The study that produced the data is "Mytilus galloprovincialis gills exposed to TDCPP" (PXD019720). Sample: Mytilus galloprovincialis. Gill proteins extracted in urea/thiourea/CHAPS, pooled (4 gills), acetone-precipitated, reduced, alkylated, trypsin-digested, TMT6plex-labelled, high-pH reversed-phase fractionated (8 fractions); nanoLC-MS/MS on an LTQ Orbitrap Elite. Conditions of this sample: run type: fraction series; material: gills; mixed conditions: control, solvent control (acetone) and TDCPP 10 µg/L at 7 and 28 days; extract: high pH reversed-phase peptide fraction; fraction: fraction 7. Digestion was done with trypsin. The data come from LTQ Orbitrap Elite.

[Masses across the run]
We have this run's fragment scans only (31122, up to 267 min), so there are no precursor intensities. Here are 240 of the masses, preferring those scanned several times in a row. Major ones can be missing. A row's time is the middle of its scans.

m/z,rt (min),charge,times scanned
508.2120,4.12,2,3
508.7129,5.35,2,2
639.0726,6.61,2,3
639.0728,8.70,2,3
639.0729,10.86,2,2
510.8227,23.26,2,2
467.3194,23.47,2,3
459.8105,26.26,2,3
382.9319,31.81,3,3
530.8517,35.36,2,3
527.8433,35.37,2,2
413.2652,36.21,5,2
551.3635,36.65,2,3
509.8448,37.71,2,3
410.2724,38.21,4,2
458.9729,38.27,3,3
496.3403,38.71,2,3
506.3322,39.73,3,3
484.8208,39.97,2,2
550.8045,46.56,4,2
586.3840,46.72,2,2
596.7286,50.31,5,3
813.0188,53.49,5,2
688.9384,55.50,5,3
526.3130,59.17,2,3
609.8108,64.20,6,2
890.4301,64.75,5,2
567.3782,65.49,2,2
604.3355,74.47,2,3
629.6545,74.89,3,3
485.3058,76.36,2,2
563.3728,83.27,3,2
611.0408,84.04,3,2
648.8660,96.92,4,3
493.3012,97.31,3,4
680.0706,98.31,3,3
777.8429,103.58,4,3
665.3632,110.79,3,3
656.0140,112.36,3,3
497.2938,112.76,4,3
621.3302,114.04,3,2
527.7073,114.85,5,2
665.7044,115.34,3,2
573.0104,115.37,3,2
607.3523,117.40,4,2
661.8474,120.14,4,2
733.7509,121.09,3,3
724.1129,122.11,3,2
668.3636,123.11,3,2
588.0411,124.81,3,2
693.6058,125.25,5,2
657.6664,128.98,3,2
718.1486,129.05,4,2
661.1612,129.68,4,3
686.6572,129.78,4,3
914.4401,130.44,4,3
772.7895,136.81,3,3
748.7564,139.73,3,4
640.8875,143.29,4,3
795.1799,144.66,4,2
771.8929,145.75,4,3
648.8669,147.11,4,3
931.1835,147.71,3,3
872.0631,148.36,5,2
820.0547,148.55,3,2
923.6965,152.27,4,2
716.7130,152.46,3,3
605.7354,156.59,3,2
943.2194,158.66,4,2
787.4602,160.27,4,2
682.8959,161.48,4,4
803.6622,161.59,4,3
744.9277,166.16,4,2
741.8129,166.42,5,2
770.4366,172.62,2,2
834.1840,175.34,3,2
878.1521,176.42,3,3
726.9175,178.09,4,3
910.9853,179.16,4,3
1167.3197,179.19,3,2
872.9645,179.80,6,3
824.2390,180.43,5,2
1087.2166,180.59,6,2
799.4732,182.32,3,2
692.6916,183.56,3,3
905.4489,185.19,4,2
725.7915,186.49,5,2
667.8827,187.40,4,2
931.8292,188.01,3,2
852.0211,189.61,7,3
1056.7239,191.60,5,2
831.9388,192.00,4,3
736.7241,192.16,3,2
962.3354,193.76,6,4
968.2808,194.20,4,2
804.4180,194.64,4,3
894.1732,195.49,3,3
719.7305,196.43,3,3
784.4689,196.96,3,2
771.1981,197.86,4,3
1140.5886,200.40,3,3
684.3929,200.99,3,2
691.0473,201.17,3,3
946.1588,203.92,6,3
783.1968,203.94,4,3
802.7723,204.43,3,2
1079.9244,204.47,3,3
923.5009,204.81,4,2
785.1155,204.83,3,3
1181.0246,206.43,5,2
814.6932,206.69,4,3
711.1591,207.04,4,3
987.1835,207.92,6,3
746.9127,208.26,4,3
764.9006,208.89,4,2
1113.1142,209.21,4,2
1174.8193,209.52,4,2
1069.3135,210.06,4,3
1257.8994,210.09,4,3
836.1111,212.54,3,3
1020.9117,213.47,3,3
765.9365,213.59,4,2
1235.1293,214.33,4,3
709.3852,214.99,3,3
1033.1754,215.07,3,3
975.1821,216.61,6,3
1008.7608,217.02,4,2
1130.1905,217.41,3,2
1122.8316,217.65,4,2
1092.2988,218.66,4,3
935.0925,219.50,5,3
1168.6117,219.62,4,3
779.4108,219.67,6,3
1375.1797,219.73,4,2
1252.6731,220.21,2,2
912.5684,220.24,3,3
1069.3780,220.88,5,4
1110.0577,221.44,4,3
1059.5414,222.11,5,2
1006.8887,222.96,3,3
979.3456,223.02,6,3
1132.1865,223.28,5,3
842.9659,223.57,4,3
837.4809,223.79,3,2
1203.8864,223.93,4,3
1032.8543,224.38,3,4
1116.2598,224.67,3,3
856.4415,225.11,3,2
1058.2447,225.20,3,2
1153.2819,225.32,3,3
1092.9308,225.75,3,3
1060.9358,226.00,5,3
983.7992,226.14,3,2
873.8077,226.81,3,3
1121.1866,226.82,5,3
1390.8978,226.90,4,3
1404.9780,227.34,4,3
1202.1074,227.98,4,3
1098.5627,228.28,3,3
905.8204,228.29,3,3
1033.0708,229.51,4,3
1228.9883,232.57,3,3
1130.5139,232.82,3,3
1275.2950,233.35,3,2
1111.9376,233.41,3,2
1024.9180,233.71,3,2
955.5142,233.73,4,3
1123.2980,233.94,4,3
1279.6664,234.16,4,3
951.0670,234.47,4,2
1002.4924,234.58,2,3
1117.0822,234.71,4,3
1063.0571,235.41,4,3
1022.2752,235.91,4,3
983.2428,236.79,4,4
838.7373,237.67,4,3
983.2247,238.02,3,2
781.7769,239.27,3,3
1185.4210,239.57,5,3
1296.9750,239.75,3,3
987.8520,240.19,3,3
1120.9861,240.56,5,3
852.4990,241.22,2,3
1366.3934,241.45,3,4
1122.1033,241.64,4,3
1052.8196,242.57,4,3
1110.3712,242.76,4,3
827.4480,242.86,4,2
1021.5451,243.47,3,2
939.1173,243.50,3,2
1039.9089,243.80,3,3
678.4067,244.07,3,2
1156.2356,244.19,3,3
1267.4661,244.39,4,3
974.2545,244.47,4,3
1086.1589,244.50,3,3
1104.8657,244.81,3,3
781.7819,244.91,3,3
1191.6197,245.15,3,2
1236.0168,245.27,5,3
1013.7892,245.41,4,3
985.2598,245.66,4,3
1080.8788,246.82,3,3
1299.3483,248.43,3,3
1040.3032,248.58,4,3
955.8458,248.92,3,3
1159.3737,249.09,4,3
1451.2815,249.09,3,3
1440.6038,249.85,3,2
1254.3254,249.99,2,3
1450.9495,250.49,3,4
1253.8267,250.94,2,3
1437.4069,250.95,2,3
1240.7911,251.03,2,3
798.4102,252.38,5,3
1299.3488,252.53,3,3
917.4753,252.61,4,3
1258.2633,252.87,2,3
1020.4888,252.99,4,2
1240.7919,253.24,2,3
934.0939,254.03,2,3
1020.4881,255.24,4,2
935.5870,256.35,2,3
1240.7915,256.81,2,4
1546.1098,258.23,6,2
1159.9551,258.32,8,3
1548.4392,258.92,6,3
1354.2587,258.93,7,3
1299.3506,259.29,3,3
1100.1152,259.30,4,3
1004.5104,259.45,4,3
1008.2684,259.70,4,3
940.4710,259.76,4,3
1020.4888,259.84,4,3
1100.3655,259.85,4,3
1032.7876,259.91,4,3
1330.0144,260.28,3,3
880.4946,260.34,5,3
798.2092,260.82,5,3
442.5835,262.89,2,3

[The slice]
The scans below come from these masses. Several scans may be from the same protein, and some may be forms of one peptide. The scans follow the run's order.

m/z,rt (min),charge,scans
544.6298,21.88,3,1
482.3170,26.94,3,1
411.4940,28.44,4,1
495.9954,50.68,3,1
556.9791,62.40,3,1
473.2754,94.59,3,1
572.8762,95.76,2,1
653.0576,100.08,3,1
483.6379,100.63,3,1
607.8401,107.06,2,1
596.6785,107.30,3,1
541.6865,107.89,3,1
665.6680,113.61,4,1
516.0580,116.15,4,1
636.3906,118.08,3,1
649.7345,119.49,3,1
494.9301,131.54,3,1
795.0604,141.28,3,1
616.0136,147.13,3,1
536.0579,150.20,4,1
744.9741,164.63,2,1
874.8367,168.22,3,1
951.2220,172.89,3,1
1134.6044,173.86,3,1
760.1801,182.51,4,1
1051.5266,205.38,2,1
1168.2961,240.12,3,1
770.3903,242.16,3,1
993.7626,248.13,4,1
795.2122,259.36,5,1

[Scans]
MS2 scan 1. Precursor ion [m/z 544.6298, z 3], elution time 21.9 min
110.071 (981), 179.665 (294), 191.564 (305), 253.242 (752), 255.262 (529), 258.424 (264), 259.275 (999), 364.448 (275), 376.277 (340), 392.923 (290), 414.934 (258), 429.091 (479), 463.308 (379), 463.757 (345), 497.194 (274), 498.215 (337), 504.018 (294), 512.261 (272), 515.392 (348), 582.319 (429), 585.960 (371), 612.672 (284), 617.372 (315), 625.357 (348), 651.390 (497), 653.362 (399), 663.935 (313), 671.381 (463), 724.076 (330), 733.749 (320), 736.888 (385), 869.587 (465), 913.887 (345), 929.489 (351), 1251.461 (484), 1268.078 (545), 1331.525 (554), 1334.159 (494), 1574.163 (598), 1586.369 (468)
Proposed sequence: [+229.1629]-SQHAQEASTSK[+229.1629]
Assignment confidence: 0.75
Source protein: Leydig cell tumor 10 kDa protein (MGAL_10B035797, A0A8B6FEQ6), if the peptide is right
Explained peaks: {"110.07": "imm. H", "376.28": "y1", "463.31": "y2", "582.32": "b3", "651.39": "y4", "653.36": "b4"}

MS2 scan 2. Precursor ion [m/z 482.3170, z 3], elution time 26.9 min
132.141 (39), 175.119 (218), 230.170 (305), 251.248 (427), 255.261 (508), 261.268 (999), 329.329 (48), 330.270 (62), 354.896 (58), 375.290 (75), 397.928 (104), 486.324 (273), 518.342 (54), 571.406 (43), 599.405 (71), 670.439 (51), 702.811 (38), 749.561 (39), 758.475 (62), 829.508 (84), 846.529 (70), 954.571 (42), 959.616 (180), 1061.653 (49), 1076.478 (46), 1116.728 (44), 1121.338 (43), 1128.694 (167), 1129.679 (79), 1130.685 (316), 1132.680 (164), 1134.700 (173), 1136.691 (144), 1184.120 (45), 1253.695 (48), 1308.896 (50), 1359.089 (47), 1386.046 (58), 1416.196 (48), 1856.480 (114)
Proposed sequence: K[+229.1629]QLATK[+229.1629]AAR
Assignment confidence: 0.70
Not ruled out: [+229.1629]-KQLATK[+229.1629]AAR, probability 0.05
Source protein: Histone H2A (MGAL_10B000810, A0A8B6F4A1), if the peptide is right
Explained peaks (top candidate): {"175.12": "y1", "230.17": "whole tag", "330.27": "a1", "486.32": "b2", "571.41": "a3", "599.41": "b3", "670.44": "b4", "758.48": "y5-NH3", "829.51": "y6-NH3", "846.53": "y6", "959.62": "y7"}

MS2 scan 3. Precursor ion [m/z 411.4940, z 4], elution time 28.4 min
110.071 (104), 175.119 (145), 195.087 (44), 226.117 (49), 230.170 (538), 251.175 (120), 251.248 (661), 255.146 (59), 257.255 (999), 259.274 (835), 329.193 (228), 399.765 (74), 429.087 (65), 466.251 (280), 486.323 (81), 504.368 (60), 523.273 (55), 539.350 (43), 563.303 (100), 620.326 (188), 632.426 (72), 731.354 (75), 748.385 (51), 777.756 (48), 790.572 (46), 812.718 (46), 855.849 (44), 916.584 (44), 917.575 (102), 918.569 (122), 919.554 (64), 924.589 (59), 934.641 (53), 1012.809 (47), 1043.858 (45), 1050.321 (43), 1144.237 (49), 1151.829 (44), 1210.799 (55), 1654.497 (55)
Proposed sequence: [+229.1629]-GK[+229.1629]PGPQGPHGPR
Assignment confidence: 0.99
Source protein: Collagen, type XIII, alpha (MGAL_10B064666, A0A8B6FHM4)
Explained peaks: {"110.07": "imm. H", "175.12": "y1", "230.17": "whole tag", "255.15": "y2-NH3", "329.19": "y3", "399.77": "b4 2+", "466.25": "y4", "563.30": "y5", "620.33": "y6", "731.35": "y7-NH3", "748.39": "y7"}

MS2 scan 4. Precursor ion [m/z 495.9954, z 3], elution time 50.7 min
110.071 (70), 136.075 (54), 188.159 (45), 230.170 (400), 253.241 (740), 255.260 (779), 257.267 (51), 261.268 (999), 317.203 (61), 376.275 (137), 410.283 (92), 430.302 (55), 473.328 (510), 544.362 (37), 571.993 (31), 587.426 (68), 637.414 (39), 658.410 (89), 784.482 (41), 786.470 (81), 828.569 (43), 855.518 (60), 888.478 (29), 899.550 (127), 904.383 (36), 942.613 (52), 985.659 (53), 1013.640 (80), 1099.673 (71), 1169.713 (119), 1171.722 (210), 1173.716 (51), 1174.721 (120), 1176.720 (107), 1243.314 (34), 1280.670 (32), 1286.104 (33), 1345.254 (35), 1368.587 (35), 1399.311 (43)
Proposed sequence: [+229.1629]-K[+229.1629]IQNAPK[+229.1629]
Assignment confidence: 0.90
Explained peaks: {"230.17": "whole tag", "376.28": "y1", "473.33": "y2", "544.36": "y3", "587.43": "b1", "658.41": "y4", "786.47": "y5", "828.57": "b3", "899.55": "y6", "942.61": "b4", "985.66": "a5", "1013.64": "b5"}

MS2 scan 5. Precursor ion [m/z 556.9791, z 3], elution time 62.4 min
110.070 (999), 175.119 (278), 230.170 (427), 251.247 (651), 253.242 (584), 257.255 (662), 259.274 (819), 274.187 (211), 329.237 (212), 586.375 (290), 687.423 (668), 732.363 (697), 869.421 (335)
Proposed sequence: [+229.1629]-VISGTLHSNQEVR
Assignment confidence: 0.99
Source protein: 116 kDa U5 small nuclear ribonucleoprotein component (MGAL_10B004297, A0A8B6CI49)
Explained peaks: {"110.07": "imm. H", "175.12": "y1", "230.17": "whole tag", "274.19": "y2", "329.24": "b1", "586.38": "b4", "687.42": "b5", "732.36": "y6", "869.42": "y7"}

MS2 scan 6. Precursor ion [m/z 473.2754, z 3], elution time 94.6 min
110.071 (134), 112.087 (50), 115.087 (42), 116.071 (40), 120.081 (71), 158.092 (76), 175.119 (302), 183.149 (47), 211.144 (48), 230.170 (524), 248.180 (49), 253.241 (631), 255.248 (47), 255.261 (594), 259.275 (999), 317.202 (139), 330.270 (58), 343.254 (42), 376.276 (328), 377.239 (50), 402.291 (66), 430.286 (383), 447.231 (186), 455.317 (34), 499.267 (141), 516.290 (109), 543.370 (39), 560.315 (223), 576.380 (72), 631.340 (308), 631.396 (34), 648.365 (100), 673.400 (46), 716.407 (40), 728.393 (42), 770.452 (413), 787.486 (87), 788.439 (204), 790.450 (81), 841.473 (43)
Proposed sequence: [+229.1629]-FRDPLLSQGR
Assignment confidence: 0.99
Source protein: Uncharacterized protein (MGAL_10B050005, A0A8B6CL77)
Explained peaks: {"112.09": "imm. R-NH3", "120.08": "imm. F", "158.09": "y1-NH3", "175.12": "y1", "230.17": "whole tag", "377.24": "b1", "447.23": "y4", "560.32": "y5", "631.34": "b3-NH3", "648.37": "b3", "673.40": "y6", "728.39": "b4-NH3", "770.45": "y7", "841.47": "b5-NH3"}

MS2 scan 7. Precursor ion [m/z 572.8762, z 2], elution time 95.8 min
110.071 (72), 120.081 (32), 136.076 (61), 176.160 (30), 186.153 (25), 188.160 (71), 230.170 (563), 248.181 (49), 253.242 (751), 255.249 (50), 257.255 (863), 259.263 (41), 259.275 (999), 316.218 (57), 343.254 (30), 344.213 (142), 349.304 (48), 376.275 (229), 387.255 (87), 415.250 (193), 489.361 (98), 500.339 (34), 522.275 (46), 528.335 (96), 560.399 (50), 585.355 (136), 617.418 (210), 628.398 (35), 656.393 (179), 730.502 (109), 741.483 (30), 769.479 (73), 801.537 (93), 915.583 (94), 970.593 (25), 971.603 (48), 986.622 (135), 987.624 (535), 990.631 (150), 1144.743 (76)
Proposed sequence: [+229.1629]-GGAIQIK[+229.1629]
Assignment confidence: 0.95
Source protein: Receptor-interacting protein kinase-like protein (W5XLJ9)
Explained peaks: {"230.17": "whole tag", "316.22": "a2", "344.21": "b2", "376.28": "y1", "387.26": "a3", "415.25": "b3", "489.36": "y2", "500.34": "a4", "528.34": "b4", "617.42": "y3", "628.40": "a5", "656.39": "b5", "730.50": "y4", "741.48": "a6", "769.48": "b6", "801.54": "y5", "1144.74": "parent"}

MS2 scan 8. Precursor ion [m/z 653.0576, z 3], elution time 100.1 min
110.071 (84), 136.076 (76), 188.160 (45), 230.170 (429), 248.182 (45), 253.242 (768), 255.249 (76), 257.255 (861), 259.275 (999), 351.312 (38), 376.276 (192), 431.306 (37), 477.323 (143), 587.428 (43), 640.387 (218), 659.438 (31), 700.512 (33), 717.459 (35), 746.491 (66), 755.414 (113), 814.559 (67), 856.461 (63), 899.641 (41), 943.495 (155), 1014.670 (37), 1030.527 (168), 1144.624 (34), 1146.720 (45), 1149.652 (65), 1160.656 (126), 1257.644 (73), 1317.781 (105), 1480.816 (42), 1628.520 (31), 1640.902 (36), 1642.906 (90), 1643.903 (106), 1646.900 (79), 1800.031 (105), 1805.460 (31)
Proposed sequence: [+229.1629]-K[+229.1629]LNLSSTDYTK[+229.1629]
Assignment confidence: 0.99
Source protein: BSD domain-containing protein (MGAL_10B048816, A0A8B6GL98)
Explained peaks: {"136.08": "imm. Y", "230.17": "whole tag", "376.28": "y1", "477.32": "y2", "587.43": "b1", "640.39": "y3", "700.51": "b2", "755.41": "y4", "814.56": "b3", "856.46": "y5", "943.50": "y6", "1014.67": "b5", "1030.53": "y7", "1257.64": "y9", "1317.78": "b8"}

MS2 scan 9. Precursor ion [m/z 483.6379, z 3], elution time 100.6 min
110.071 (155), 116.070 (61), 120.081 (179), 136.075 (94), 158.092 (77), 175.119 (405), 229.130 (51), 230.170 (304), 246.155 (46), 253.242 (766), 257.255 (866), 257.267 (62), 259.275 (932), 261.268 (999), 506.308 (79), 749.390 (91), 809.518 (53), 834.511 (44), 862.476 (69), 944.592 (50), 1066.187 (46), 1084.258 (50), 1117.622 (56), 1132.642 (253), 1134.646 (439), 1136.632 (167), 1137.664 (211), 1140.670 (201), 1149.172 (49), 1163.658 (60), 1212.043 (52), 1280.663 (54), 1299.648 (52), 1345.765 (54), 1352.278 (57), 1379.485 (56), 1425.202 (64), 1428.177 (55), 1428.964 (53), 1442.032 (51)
Proposed sequence: [+229.1629]-K[+229.1629]LNEFLAR
Assignment confidence: 0.90
Source protein: Spermatogenesis-associated protein 17 (MGAL_10B013482, A0A8B6H2Z9)
Explained peaks: {"120.08": "imm. F", "158.09": "y1-NH3", "175.12": "y1", "229.13": "y2-NH3", "230.17": "whole tag", "246.16": "y2", "506.31": "y4", "749.39": "y6", "862.48": "y7"}

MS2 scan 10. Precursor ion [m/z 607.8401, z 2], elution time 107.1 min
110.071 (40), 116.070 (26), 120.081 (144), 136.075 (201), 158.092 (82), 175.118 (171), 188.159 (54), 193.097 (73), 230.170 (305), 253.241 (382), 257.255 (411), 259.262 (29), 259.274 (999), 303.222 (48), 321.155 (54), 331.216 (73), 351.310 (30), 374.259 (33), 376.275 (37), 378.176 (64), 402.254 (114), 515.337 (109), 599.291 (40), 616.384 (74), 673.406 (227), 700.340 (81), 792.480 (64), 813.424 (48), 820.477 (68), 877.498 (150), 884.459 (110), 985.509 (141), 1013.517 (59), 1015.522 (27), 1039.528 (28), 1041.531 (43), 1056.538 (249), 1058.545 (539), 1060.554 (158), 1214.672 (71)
Proposed sequence: [+229.1629]-TALTGFGYR
Assignment confidence: 0.99
Source protein: EF-hand domain-containing protein (MGAL_10B069027, A0A8B6C1I8)
Explained peaks: {"120.08": "imm. F", "136.08": "imm. Y", "158.09": "y1-NH3", "175.12": "y1", "230.17": "whole tag", "303.22": "a1", "321.16": "y2-NH3", "331.22": "b1", "374.26": "a2", "378.18": "y3-NH3", "402.25": "b2", "515.34": "b3", "599.29": "y5", "616.38": "b4", "673.41": "b5", "700.34": "y6", "792.48": "a6", "813.42": "y7", "820.48": "b6", "877.50": "b7", "884.46": "y8", "1214.67": "parent"}

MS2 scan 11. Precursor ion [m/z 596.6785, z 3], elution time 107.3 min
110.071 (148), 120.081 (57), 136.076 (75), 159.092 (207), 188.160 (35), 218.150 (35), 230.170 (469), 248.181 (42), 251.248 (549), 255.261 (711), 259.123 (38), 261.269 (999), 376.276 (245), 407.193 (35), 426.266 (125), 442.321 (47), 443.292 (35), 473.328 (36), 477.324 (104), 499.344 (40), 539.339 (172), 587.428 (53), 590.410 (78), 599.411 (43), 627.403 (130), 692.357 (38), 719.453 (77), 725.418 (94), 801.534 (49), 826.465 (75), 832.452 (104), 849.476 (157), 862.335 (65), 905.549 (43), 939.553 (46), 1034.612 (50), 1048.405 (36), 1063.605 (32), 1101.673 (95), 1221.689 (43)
Proposed sequence: [+229.1629]-GRPPPDITWYK[+229.1629]
Assignment confidence: 0.99
Source protein: Hemicentin (MGAL_10B080493, A0A8B6D6P0)
Explained peaks: {"136.08": "imm. Y", "159.09": "imm. W", "230.17": "whole tag", "376.28": "y1", "407.19": "int. PPPD", "426.27": "b2-NH3", "443.29": "b2", "539.34": "y2", "725.42": "y3", "826.47": "y4", "832.45": "b6-NH3", "849.48": "b6", "939.55": "y5", "1063.61": "b8"}

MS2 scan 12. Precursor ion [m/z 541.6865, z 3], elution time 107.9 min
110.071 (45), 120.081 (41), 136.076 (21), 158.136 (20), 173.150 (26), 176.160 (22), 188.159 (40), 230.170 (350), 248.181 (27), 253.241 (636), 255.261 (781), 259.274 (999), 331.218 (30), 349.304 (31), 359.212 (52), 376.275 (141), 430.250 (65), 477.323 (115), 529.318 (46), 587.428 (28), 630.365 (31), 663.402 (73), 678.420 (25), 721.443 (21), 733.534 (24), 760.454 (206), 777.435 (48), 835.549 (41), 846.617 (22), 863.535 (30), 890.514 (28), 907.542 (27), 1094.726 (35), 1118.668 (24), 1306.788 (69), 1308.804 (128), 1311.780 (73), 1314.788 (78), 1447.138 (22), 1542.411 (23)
Proposed sequence: [+229.1629]-EAVTFLK[+229.1629]K[+229.1629]
Assignment confidence: 0.90
Source protein: Dihydrolipoyllysine-residue succinyltransferase component of 2-oxoglutarate dehydrogenase complex, mitochondrial (MGAL_10B054022, A0A8B6D685)
Explained peaks: {"120.08": "imm. F", "230.17": "whole tag", "331.22": "a1", "359.21": "b1", "376.28": "y1", "430.25": "b2", "529.32": "b3", "630.37": "b4", "733.53": "y2", "777.44": "b5", "846.62": "y3", "890.51": "b6", "1094.73": "y5"}

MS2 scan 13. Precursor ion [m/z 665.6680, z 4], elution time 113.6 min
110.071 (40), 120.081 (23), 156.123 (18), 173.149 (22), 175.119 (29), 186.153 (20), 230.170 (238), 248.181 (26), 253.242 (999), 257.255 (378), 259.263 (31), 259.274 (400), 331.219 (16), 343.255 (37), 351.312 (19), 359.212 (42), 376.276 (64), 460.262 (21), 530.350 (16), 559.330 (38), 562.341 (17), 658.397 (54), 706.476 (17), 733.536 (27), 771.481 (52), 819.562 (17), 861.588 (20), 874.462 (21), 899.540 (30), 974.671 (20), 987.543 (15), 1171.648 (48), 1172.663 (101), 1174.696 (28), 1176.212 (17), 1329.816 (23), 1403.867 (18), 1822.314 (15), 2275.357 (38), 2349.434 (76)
Proposed sequence: [+229.1629]-ETVVLQK[+229.1629]ENSVLQK[+229.1629]K[+229.1629]
Assignment confidence: 0.90
Source protein: Fucolectin tachylectin-4 pentraxin-1 domain-containing protein (MGAL_10B059956, A0A8B6E4M4)
Explained peaks: {"230.17": "whole tag", "331.22": "a1", "359.21": "b1", "376.28": "y1", "460.26": "b2", "559.33": "b3", "658.40": "b4", "733.54": "y2", "771.48": "b5", "861.59": "y3", "899.54": "b6", "974.67": "y4", "1403.87": "y8"}

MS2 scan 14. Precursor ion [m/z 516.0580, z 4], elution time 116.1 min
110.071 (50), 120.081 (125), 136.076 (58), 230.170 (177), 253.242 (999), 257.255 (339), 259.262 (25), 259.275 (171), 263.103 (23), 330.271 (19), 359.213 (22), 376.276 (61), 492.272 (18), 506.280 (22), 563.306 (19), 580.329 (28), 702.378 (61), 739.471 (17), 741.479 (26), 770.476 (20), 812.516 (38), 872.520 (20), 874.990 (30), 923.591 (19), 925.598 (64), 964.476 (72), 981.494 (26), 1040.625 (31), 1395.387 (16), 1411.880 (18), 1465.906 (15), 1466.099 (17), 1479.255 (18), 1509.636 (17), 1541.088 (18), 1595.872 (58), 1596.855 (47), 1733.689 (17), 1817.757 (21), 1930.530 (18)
Proposed sequence: [+229.1629]-EFGRFDLAYK[+229.1629]K[+229.1629]
Assignment confidence: 0.85
Source protein: Fucolectin tachylectin-4 pentraxin-1 domain-containing protein (MGAL_10B059956, A0A8B6E4M4)
Explained peaks: {"120.08": "imm. F", "136.08": "imm. Y", "230.17": "whole tag", "359.21": "b1", "376.28": "y1", "506.28": "b2", "563.31": "b3", "702.38": "b4-NH3", "964.48": "b6-NH3", "981.49": "b6"}

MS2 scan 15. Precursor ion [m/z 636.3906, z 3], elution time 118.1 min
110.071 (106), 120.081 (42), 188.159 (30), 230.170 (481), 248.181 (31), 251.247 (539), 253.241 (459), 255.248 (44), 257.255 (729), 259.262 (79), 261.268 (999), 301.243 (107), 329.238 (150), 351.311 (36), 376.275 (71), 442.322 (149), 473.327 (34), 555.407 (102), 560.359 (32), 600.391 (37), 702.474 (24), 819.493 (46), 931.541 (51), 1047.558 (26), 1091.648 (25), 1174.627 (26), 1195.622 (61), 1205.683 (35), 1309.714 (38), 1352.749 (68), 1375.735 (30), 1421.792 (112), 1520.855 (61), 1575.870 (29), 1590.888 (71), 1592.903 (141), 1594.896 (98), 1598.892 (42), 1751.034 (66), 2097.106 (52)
Proposed sequence: [+229.1629]-VLLFNDENK[+229.1629]K[+229.1629]
Assignment confidence: 0.99
Source protein: Stimulator of interferon protein 1 (A0A0C5Q4H8)
Explained peaks: {"120.08": "imm. F", "230.17": "whole tag", "301.24": "a1", "329.24": "b1", "376.28": "y1", "442.32": "b2", "555.41": "b3", "702.47": "b4", "931.54": "b6", "1091.65": "y5", "1174.63": "b8", "1205.68": "y6", "1352.75": "y7"}

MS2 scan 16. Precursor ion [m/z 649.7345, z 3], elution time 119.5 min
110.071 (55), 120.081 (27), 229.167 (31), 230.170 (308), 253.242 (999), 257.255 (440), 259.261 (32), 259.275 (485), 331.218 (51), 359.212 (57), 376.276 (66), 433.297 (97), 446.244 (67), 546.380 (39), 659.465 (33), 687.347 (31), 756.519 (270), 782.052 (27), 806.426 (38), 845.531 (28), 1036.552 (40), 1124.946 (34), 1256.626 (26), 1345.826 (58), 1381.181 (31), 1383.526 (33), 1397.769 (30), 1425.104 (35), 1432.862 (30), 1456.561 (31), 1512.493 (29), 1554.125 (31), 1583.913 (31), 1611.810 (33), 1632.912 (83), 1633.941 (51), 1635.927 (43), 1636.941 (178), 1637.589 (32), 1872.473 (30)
Proposed sequence: [+229.1629]-ESPGSFK[+229.1629]PLIGK[+229.1629]
Assignment confidence: 0.99
Source protein: Glutathione S-transferase (MGAL_10B064320, A0A8B6BET0)
Explained peaks: {"120.08": "imm. F", "230.17": "whole tag", "331.22": "a1", "359.21": "b1", "376.28": "y1", "433.30": "y2", "446.24": "b2", "546.38": "y3", "659.47": "y4", "687.35": "b5", "756.52": "y5"}

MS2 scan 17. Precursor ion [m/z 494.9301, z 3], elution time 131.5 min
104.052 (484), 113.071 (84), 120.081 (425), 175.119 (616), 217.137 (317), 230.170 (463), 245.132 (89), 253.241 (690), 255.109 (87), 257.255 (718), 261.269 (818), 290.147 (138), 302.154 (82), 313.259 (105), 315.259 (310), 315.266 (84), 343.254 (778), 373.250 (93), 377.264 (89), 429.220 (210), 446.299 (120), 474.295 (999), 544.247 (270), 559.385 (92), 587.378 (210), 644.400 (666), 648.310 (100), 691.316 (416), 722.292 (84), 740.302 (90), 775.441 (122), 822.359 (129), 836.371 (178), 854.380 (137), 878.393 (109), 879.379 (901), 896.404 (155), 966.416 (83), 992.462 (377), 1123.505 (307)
Proposed sequence: [+229.1629]-LMIGMFDRDR
Assignment confidence: 0.99
Source protein: EF-hand domain-containing protein (MGAL_10B069027, A0A8B6C1I8)
Explained peaks: {"104.05": "imm. M", "120.08": "imm. F", "175.12": "y1", "217.14": "int. MI-CO", "230.17": "whole tag", "245.13": "int. MI", "290.15": "y2", "302.15": "int. MIG", "315.26": "a1", "343.25": "b1", "429.22": "y3-NH3", "446.30": "a2", "474.30": "b2", "544.25": "y4-NH3", "559.39": "a3", "587.38": "b3", "644.40": "b4", "691.32": "y5-NH3", "775.44": "b5", "822.36": "y6-NH3", "878.39": "y7-H2O", "879.38": "y7-NH3", "896.40": "y7", "992.46": "y8-NH3", "1123.51": "y9-NH3"}

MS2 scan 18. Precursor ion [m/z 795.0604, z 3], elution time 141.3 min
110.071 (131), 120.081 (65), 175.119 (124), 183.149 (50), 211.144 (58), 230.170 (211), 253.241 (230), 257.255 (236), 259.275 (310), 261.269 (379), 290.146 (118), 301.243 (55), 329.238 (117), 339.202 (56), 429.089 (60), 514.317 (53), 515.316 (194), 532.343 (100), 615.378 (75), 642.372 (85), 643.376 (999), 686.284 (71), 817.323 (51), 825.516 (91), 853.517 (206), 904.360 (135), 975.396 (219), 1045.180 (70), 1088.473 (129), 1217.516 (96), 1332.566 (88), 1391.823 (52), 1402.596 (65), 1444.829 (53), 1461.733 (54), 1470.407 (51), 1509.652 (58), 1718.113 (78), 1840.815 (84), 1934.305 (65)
Proposed sequence: [+229.1629]-VWQPLQANELASMSGHDDR
Assignment confidence: 0.99
Source protein: Telomerase protein component 1 (MGAL_10B006406, A0A8B6DDE1)
Explained peaks: {"110.07": "imm. H", "175.12": "y1", "183.15": "int. PL-CO", "211.14": "int. PL", "230.17": "whole tag", "290.15": "y2", "301.24": "a1", "329.24": "b1", "339.20": "int. QPL", "515.32": "b2", "615.38": "a3", "643.38": "b3", "686.28": "y6", "817.32": "y7", "825.52": "a5", "853.52": "b5", "904.36": "y8", "975.40": "y9", "1088.47": "y10", "1217.52": "y11", "1402.60": "y13"}

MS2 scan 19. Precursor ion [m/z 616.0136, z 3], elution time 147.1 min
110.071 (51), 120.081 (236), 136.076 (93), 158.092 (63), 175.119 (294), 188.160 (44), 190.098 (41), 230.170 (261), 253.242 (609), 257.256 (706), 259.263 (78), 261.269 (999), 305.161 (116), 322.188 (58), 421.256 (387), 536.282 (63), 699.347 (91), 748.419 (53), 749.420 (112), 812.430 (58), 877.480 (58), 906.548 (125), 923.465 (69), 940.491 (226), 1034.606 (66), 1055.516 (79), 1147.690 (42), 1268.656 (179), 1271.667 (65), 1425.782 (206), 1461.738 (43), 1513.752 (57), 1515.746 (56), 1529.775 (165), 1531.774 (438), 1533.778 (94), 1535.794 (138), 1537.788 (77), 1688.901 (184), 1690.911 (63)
Proposed sequence: [+229.1629]-GFK[+229.1629]DQIYDVFR
Assignment confidence: 0.99
Source protein: RNA helicase (MGAL_10B032389, A0A8B6F7Z1)
Explained peaks: {"120.08": "imm. F", "136.08": "imm. Y", "158.09": "y1-NH3", "175.12": "y1", "230.17": "whole tag", "305.16": "y2-NH3", "322.19": "y2", "421.26": "y3", "536.28": "y4", "699.35": "y5", "748.42": "int. FK[+229.1629]DQ", "812.43": "y6", "906.55": "b4", "923.47": "y7-NH3", "940.49": "y7", "1034.61": "b5", "1055.52": "y8", "1147.69": "b6", "1425.78": "b8"}

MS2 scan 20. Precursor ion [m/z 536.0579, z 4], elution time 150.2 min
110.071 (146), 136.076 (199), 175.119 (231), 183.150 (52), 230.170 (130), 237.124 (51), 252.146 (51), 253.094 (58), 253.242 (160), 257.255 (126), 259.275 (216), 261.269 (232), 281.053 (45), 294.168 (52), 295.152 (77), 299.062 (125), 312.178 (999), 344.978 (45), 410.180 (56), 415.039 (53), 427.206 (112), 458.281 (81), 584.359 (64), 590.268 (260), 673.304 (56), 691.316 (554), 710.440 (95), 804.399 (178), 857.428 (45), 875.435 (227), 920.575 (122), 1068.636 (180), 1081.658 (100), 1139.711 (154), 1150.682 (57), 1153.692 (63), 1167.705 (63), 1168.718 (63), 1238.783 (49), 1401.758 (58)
Proposed sequence: [+229.1629]-VEIRPIMVVALTYDHR
Assignment confidence: 0.99
Source protein: Dihydrolipoyllysine-residue succinyltransferase component of 2-oxoglutarate dehydrogenase complex, mitochondrial (MGAL_10B054022, A0A8B6D685)
Explained peaks: {"110.07": "imm. H", "136.08": "imm. Y", "175.12": "y1", "230.17": "whole tag", "253.09": "int. DH", "294.17": "y2-H2O", "295.15": "y2-NH3", "312.18": "y2", "410.18": "y3-NH3", "427.21": "y3", "458.28": "b2", "584.36": "b8 2+", "590.27": "y4", "673.30": "y5-H2O", "691.32": "y5", "710.44": "b4-NH3", "804.40": "y6", "857.43": "y7-H2O", "875.44": "y7", "920.58": "b6-NH3", "1068.64": "b7", "1139.71": "a8", "1150.68": "b8-NH3", "1167.71": "b8", "1168.72": "b8 iso1"}

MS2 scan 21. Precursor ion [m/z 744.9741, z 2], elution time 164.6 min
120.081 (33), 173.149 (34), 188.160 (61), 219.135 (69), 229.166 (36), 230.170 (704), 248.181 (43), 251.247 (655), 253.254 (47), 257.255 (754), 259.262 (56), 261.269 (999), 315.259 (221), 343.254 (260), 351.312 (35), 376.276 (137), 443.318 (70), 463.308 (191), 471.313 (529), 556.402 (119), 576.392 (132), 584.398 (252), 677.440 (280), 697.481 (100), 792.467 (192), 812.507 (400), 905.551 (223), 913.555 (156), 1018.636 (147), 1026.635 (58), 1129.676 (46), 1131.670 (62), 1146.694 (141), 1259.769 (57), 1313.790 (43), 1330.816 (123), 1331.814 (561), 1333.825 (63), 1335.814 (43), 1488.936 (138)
Proposed sequence: [+229.1629]-LQILDTLSK[+229.1629]
Assignment confidence: 0.99
Source protein: 26S proteasome non-ATPase regulatory subunit 2 (MGAL_10B074769, A0A8B6HPY9)
Explained peaks: {"230.17": "whole tag", "315.26": "a1", "343.25": "b1", "376.28": "y1", "443.32": "a2", "463.31": "y2", "471.31": "b2", "556.40": "a3", "576.39": "y3", "584.40": "b3", "677.44": "y4", "697.48": "b4", "792.47": "y5", "812.51": "b5", "905.55": "y6", "913.56": "b6", "1018.64": "y7", "1026.64": "b7", "1129.68": "y8-NH3", "1146.69": "y8", "1488.94": "parent"}

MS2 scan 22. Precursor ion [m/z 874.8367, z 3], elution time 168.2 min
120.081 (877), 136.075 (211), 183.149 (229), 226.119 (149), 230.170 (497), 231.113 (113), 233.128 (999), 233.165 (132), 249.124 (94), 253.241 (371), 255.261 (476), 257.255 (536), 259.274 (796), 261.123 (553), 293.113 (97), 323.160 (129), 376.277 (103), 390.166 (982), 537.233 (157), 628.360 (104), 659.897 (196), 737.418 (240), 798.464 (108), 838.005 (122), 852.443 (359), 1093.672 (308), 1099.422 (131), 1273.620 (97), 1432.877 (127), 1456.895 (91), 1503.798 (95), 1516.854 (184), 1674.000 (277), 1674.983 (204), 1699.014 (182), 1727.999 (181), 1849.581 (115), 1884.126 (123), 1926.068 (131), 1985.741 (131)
Proposed sequence: TK[+229.1629]YNK[+229.1629]PQILEPIPYEFIA
Assignment confidence: 0.75
Source protein: Large ribosomal subunit protein eL21 (MGAL_10B025907, A0A8B6DM16), if the peptide is right
Explained peaks: {"120.08": "imm. F", "136.08": "imm. Y", "230.17": "whole tag", "390.17": "int. PYE", "537.23": "int. PYEF", "659.90": "b7 2+", "852.44": "y7", "1093.67": "b5", "1674.00": "b10", "1884.13": "b12"}

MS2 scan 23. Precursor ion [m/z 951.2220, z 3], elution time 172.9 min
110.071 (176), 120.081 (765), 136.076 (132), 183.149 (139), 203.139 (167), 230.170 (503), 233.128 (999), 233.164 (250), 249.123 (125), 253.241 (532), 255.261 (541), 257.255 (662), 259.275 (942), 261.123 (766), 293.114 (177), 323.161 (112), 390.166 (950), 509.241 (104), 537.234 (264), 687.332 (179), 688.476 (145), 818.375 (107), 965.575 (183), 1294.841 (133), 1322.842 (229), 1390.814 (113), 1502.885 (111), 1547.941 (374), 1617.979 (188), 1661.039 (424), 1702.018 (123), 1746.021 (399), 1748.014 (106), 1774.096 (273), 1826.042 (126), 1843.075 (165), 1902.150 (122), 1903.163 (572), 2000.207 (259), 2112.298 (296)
Proposed sequence: [+229.1629]-TK[+229.1629]YNK[+229.1629]PQILEPIPYEFIA
Assignment confidence: 0.99
Source protein: Large ribosomal subunit protein eL21 (MGAL_10B025907, A0A8B6DM16)
Explained peaks: {"120.08": "imm. F", "136.08": "imm. Y", "203.14": "y2", "230.17": "whole tag", "390.17": "int. PYE", "537.23": "int. PYEF", "688.48": "b2", "965.58": "b4", "1294.84": "a5", "1322.84": "b5", "1547.94": "b7", "1661.04": "b8", "1774.10": "b9", "1903.16": "b10", "2000.21": "b11"}

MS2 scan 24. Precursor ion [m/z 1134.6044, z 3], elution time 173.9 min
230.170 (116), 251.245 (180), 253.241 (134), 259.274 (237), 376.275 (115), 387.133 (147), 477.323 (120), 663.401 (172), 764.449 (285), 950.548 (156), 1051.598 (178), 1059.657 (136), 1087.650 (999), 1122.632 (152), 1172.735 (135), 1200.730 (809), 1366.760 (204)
Proposed sequence: [+229.1629]-K[+229.1629]GQSVEIPC[+57.0215]EFTSNPFATSVTWTK[+229.1629]
Assignment confidence: 0.40
Explained peaks: {"230.17": "whole tag", "376.28": "y1", "387.13": "int. PC[+57.0215]E", "477.32": "y2", "663.40": "y3", "764.45": "y4", "950.55": "y6", "1051.60": "y7", "1059.66": "a6", "1087.65": "b6", "1122.63": "y8", "1172.74": "a7", "1200.73": "b7", "1366.76": "y10"}

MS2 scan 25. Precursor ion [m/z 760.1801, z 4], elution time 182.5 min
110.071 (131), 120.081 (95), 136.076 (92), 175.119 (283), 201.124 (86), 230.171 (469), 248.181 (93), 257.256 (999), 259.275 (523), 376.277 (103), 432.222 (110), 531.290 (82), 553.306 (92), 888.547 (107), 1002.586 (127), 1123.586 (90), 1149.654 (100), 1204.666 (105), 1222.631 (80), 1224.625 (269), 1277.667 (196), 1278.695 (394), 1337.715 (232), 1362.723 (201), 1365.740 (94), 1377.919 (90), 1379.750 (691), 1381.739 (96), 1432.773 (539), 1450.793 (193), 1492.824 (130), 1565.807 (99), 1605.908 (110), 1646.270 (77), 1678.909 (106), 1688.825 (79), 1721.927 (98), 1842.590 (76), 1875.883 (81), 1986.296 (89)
Proposed sequence: [+229.1629]-GK[+229.1629]ATEC[+57.0215]VLDLLTEFNK[+229.1629]VQER
Assignment confidence: 0.99
Source protein: Fucolectin tachylectin-4 pentraxin-1 domain-containing protein (MGAL_10B059956, A0A8B6E4M4)
Explained peaks: {"120.08": "imm. F", "175.12": "y1", "230.17": "whole tag", "432.22": "y3", "531.29": "y4", "553.31": "b6 2+", "888.55": "y5", "1002.59": "y6", "1149.65": "y7", "1204.67": "b7", "1278.70": "y8", "1362.72": "y9-NH3", "1379.75": "y9", "1432.77": "b9", "1492.82": "y10", "1605.91": "y11"}

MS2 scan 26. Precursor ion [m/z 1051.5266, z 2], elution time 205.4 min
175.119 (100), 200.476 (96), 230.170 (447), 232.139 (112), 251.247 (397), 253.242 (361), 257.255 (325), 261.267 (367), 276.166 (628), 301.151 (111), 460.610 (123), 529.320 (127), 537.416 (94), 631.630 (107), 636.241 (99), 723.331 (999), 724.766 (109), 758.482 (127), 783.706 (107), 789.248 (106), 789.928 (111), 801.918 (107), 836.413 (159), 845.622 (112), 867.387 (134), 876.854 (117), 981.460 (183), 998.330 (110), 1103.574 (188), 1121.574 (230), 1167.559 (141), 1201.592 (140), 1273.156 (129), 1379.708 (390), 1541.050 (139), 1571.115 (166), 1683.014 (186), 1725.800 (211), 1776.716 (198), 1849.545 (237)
Proposed sequence: [+229.1629]-FC[+57.0215]ADIVSVLGMTTSDTR
Assignment confidence: 0.90
Source protein: 26S proteasome non-ATPase regulatory subunit 2 (MGAL_10B074769, A0A8B6HPY9)
Explained peaks: {"175.12": "y1", "230.17": "whole tag", "276.17": "y2", "723.33": "b4", "836.41": "b5", "981.46": "y9", "1103.57": "b8-H2O", "1121.57": "b8", "1167.56": "y11", "1379.71": "y13", "1725.80": "y16"}

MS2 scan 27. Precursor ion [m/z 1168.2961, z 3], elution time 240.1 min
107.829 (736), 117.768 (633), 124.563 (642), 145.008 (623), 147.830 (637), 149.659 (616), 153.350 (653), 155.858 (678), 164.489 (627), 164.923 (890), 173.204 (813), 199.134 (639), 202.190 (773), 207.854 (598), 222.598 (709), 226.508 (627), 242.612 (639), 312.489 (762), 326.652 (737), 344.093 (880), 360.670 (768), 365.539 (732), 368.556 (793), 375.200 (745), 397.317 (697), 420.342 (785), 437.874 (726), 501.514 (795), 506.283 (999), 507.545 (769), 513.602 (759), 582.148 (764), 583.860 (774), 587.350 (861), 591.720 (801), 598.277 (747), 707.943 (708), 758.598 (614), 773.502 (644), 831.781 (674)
Proposed sequence: no reliable match

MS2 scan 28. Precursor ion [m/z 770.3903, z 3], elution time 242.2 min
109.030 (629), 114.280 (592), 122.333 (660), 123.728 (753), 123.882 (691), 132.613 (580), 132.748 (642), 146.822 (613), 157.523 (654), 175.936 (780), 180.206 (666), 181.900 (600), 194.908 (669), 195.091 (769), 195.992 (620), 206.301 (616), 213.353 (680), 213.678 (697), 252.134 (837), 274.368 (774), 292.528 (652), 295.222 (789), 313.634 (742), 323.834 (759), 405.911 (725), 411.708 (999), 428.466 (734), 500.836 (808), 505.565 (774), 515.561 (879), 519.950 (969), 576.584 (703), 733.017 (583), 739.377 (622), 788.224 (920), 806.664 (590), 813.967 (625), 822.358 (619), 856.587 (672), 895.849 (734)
Proposed sequence: unassigned

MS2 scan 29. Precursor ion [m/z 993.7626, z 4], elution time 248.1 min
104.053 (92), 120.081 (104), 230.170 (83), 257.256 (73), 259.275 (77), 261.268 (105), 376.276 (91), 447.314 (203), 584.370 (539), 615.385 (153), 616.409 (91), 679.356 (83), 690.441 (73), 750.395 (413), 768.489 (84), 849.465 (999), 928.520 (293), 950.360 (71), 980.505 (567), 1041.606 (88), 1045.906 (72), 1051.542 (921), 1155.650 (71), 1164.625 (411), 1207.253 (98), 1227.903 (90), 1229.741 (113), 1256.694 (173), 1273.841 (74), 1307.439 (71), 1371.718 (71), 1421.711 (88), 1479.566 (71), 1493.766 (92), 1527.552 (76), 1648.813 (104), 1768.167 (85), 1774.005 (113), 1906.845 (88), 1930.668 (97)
Proposed sequence: [+229.1629]-FQSSAVMALQEASEAYLVGLFEDTNLC[+57.0215]AIHAK[+229.1629]
Assignment confidence: 0.99
Source protein: Histone H2A (MGAL_10B000810, A0A8B6F4A1)
Explained peaks: {"104.05": "imm. M", "120.08": "imm. F", "230.17": "whole tag", "376.28": "y1", "447.31": "y2", "584.37": "y3", "679.36": "b4", "750.40": "b5", "768.49": "y5", "849.47": "b6", "928.52": "y6", "980.51": "b7", "1041.61": "y7", "1051.54": "b8", "1155.65": "y8", "1164.63": "b9", "1256.69": "y9", "1371.72": "y10"}

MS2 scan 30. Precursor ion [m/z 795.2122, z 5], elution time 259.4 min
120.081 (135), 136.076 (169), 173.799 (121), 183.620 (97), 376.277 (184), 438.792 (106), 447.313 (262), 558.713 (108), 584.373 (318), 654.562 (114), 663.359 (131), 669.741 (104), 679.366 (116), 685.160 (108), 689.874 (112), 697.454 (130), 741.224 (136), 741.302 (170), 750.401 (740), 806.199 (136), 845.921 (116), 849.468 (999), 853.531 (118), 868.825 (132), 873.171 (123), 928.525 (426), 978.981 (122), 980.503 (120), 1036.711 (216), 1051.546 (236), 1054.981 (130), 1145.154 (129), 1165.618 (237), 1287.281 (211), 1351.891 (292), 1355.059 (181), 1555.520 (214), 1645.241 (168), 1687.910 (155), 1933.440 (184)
The same neutral mass as scan 29, at another charge, but 11 min later. Shared peaks include that scan's b5, b6, b7, b8, y1, y2, y3 and y6.
Proposed sequence: [+229.1629]-FQSSAVMALQEASEAYLVGLFEDTNLC[+57.0215]AIHAK[+229.1629]
Assignment confidence: 0.90
Source protein: Histone H2A (MGAL_10B000810, A0A8B6F4A1)
Explained peaks: {"120.08": "imm. F", "136.08": "imm. Y", "376.28": "y1", "447.31": "y2", "584.37": "y3", "679.37": "b4", "697.45": "y4", "750.40": "b5", "849.47": "b6", "928.53": "y6", "980.50": "b7", "1051.55": "b8"}

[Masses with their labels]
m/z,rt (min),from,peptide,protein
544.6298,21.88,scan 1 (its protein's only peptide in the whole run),[+229.1629]-SQHAQEASTSK[+229.1629] (uncertain),"Leydig cell tumor 10 kDa protein (A0A8B6FEQ6), if the peptide is right (rests on one peptide)"
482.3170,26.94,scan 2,K[+229.1629]QLATK[+229.1629]AAR (uncertain),"Histone H2A (A0A8B6F4A1), if the peptide is right"
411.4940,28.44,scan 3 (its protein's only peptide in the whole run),[+229.1629]-GK[+229.1629]PGPQGPHGPR,"Collagen, type XIII, alpha (A0A8B6FHM4) (rests on one peptide)"
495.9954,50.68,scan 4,[+229.1629]-K[+229.1629]IQNAPK[+229.1629],-
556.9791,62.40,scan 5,[+229.1629]-VISGTLHSNQEVR,116 kDa U5 small nuclear ribonucleoprotein component (A0A8B6CI49)
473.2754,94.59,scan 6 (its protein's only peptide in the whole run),[+229.1629]-FRDPLLSQGR,Uncharacterized protein (A0A8B6CL77) (rests on one peptide)
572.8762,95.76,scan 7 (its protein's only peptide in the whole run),[+229.1629]-GGAIQIK[+229.1629],Receptor-interacting protein kinase-like protein (W5XLJ9) (rests on one peptide)
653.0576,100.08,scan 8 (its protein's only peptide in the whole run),[+229.1629]-K[+229.1629]LNLSSTDYTK[+229.1629],BSD domain-containing protein (A0A8B6GL98) (rests on one peptide)
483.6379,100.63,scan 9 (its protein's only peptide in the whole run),[+229.1629]-K[+229.1629]LNEFLAR,Spermatogenesis-associated protein 17 (A0A8B6H2Z9) (rests on one peptide)
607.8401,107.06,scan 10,[+229.1629]-TALTGFGYR,EF-hand domain-containing protein (A0A8B6C1I8)
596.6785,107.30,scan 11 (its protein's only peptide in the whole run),[+229.1629]-GRPPPDITWYK[+229.1629],Hemicentin (A0A8B6D6P0) (rests on one peptide)
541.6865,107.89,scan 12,[+229.1629]-EAVTFLK[+229.1629]K[+229.1629],"Dihydrolipoyllysine-residue succinyltransferase component of 2-oxoglutarate dehydrogenase complex, mitochondrial (A0A8B6D685)"
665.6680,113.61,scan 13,[+229.1629]-ETVVLQK[+229.1629]ENSVLQK[+229.1629]K[+229.1629],Fucolectin tachylectin-4 pentraxin-1 domain-containing protein (A0A8B6E4M4)
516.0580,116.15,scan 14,[+229.1629]-EFGRFDLAYK[+229.1629]K[+229.1629],Fucolectin tachylectin-4 pentraxin-1 domain-containing protein (A0A8B6E4M4)
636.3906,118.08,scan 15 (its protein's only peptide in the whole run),[+229.1629]-VLLFNDENK[+229.1629]K[+229.1629],Stimulator of interferon protein 1 (A0A0C5Q4H8) (rests on one peptide)
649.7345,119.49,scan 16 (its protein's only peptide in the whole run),[+229.1629]-ESPGSFK[+229.1629]PLIGK[+229.1629],Glutathione S-transferase (A0A8B6BET0) (rests on one peptide)
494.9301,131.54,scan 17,[+229.1629]-LMIGMFDRDR,EF-hand domain-containing protein (A0A8B6C1I8)
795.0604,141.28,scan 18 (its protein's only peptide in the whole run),[+229.1629]-VWQPLQANELASMSGHDDR,Telomerase protein component 1 (A0A8B6DDE1) (rests on one peptide)
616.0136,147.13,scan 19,[+229.1629]-GFK[+229.1629]DQIYDVFR,RNA helicase (A0A8B6F7Z1)
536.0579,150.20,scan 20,[+229.1629]-VEIRPIMVVALTYDHR,"Dihydrolipoyllysine-residue succinyltransferase component of 2-oxoglutarate dehydrogenase complex, mitochondrial (A0A8B6D685)"
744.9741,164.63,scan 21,[+229.1629]-LQILDTLSK[+229.1629],26S proteasome non-ATPase regulatory subunit 2 (A0A8B6HPY9)
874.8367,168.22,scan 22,TK[+229.1629]YNK[+229.1629]PQILEPIPYEFIA (uncertain),"Large ribosomal subunit protein eL21 (A0A8B6DM16), if the peptide is right"
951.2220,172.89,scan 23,[+229.1629]-TK[+229.1629]YNK[+229.1629]PQILEPIPYEFIA,Large ribosomal subunit protein eL21 (A0A8B6DM16)
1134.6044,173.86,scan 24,[+229.1629]-K[+229.1629]GQSVEIPC[+57.0215]EFTSNPFATSVTWTK[+229.1629] (only a guess),-
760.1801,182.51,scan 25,[+229.1629]-GK[+229.1629]ATEC[+57.0215]VLDLLTEFNK[+229.1629]VQER,Fucolectin tachylectin-4 pentraxin-1 domain-containing protein (A0A8B6E4M4)
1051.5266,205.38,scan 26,[+229.1629]-FC[+57.0215]ADIVSVLGMTTSDTR,26S proteasome non-ATPase regulatory subunit 2 (A0A8B6HPY9)
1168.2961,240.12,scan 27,unlabelled,-
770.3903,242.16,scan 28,unlabelled,-
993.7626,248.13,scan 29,[+229.1629]-FQSSAVMALQEASEAYLVGLFEDTNLC[+57.0215]AIHAK[+229.1629],Histone H2A (A0A8B6F4A1)
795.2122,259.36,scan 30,[+229.1629]-FQSSAVMALQEASEAYLVGLFEDTNLC[+57.0215]AIHAK[+229.1629],Histone H2A (A0A8B6F4A1)

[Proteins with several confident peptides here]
- Scans 10 and 17: 2 peptides of EF-hand domain-containing protein (MGAL_10B069027, A0A8B6C1I8). These scans cover residues 45-54 and 95-103 of its 170 residues.
- Scans 12 and 20: 2 peptides of Dihydrolipoyllysine-residue succinyltransferase component of 2-oxoglutarate dehydrogenase complex, mitochondrial (MGAL_10B054022, A0A8B6D685). These scans cover residues 425-440 and 446-453 of its 468 residues.
- Scans 13, 14 and 25: 3 peptides of Fucolectin tachylectin-4 pentraxin-1 domain-containing protein (MGAL_10B059956, A0A8B6E4M4). These scans cover residues 24-43, 50-64 and 77-87 of its 171 residues.
- Scans 21 and 26: 2 peptides of 26S proteasome non-ATPase regulatory subunit 2 (MGAL_10B074769, A0A8B6HPY9). These scans cover residues 105-121 and 697-705 of its 901 residues.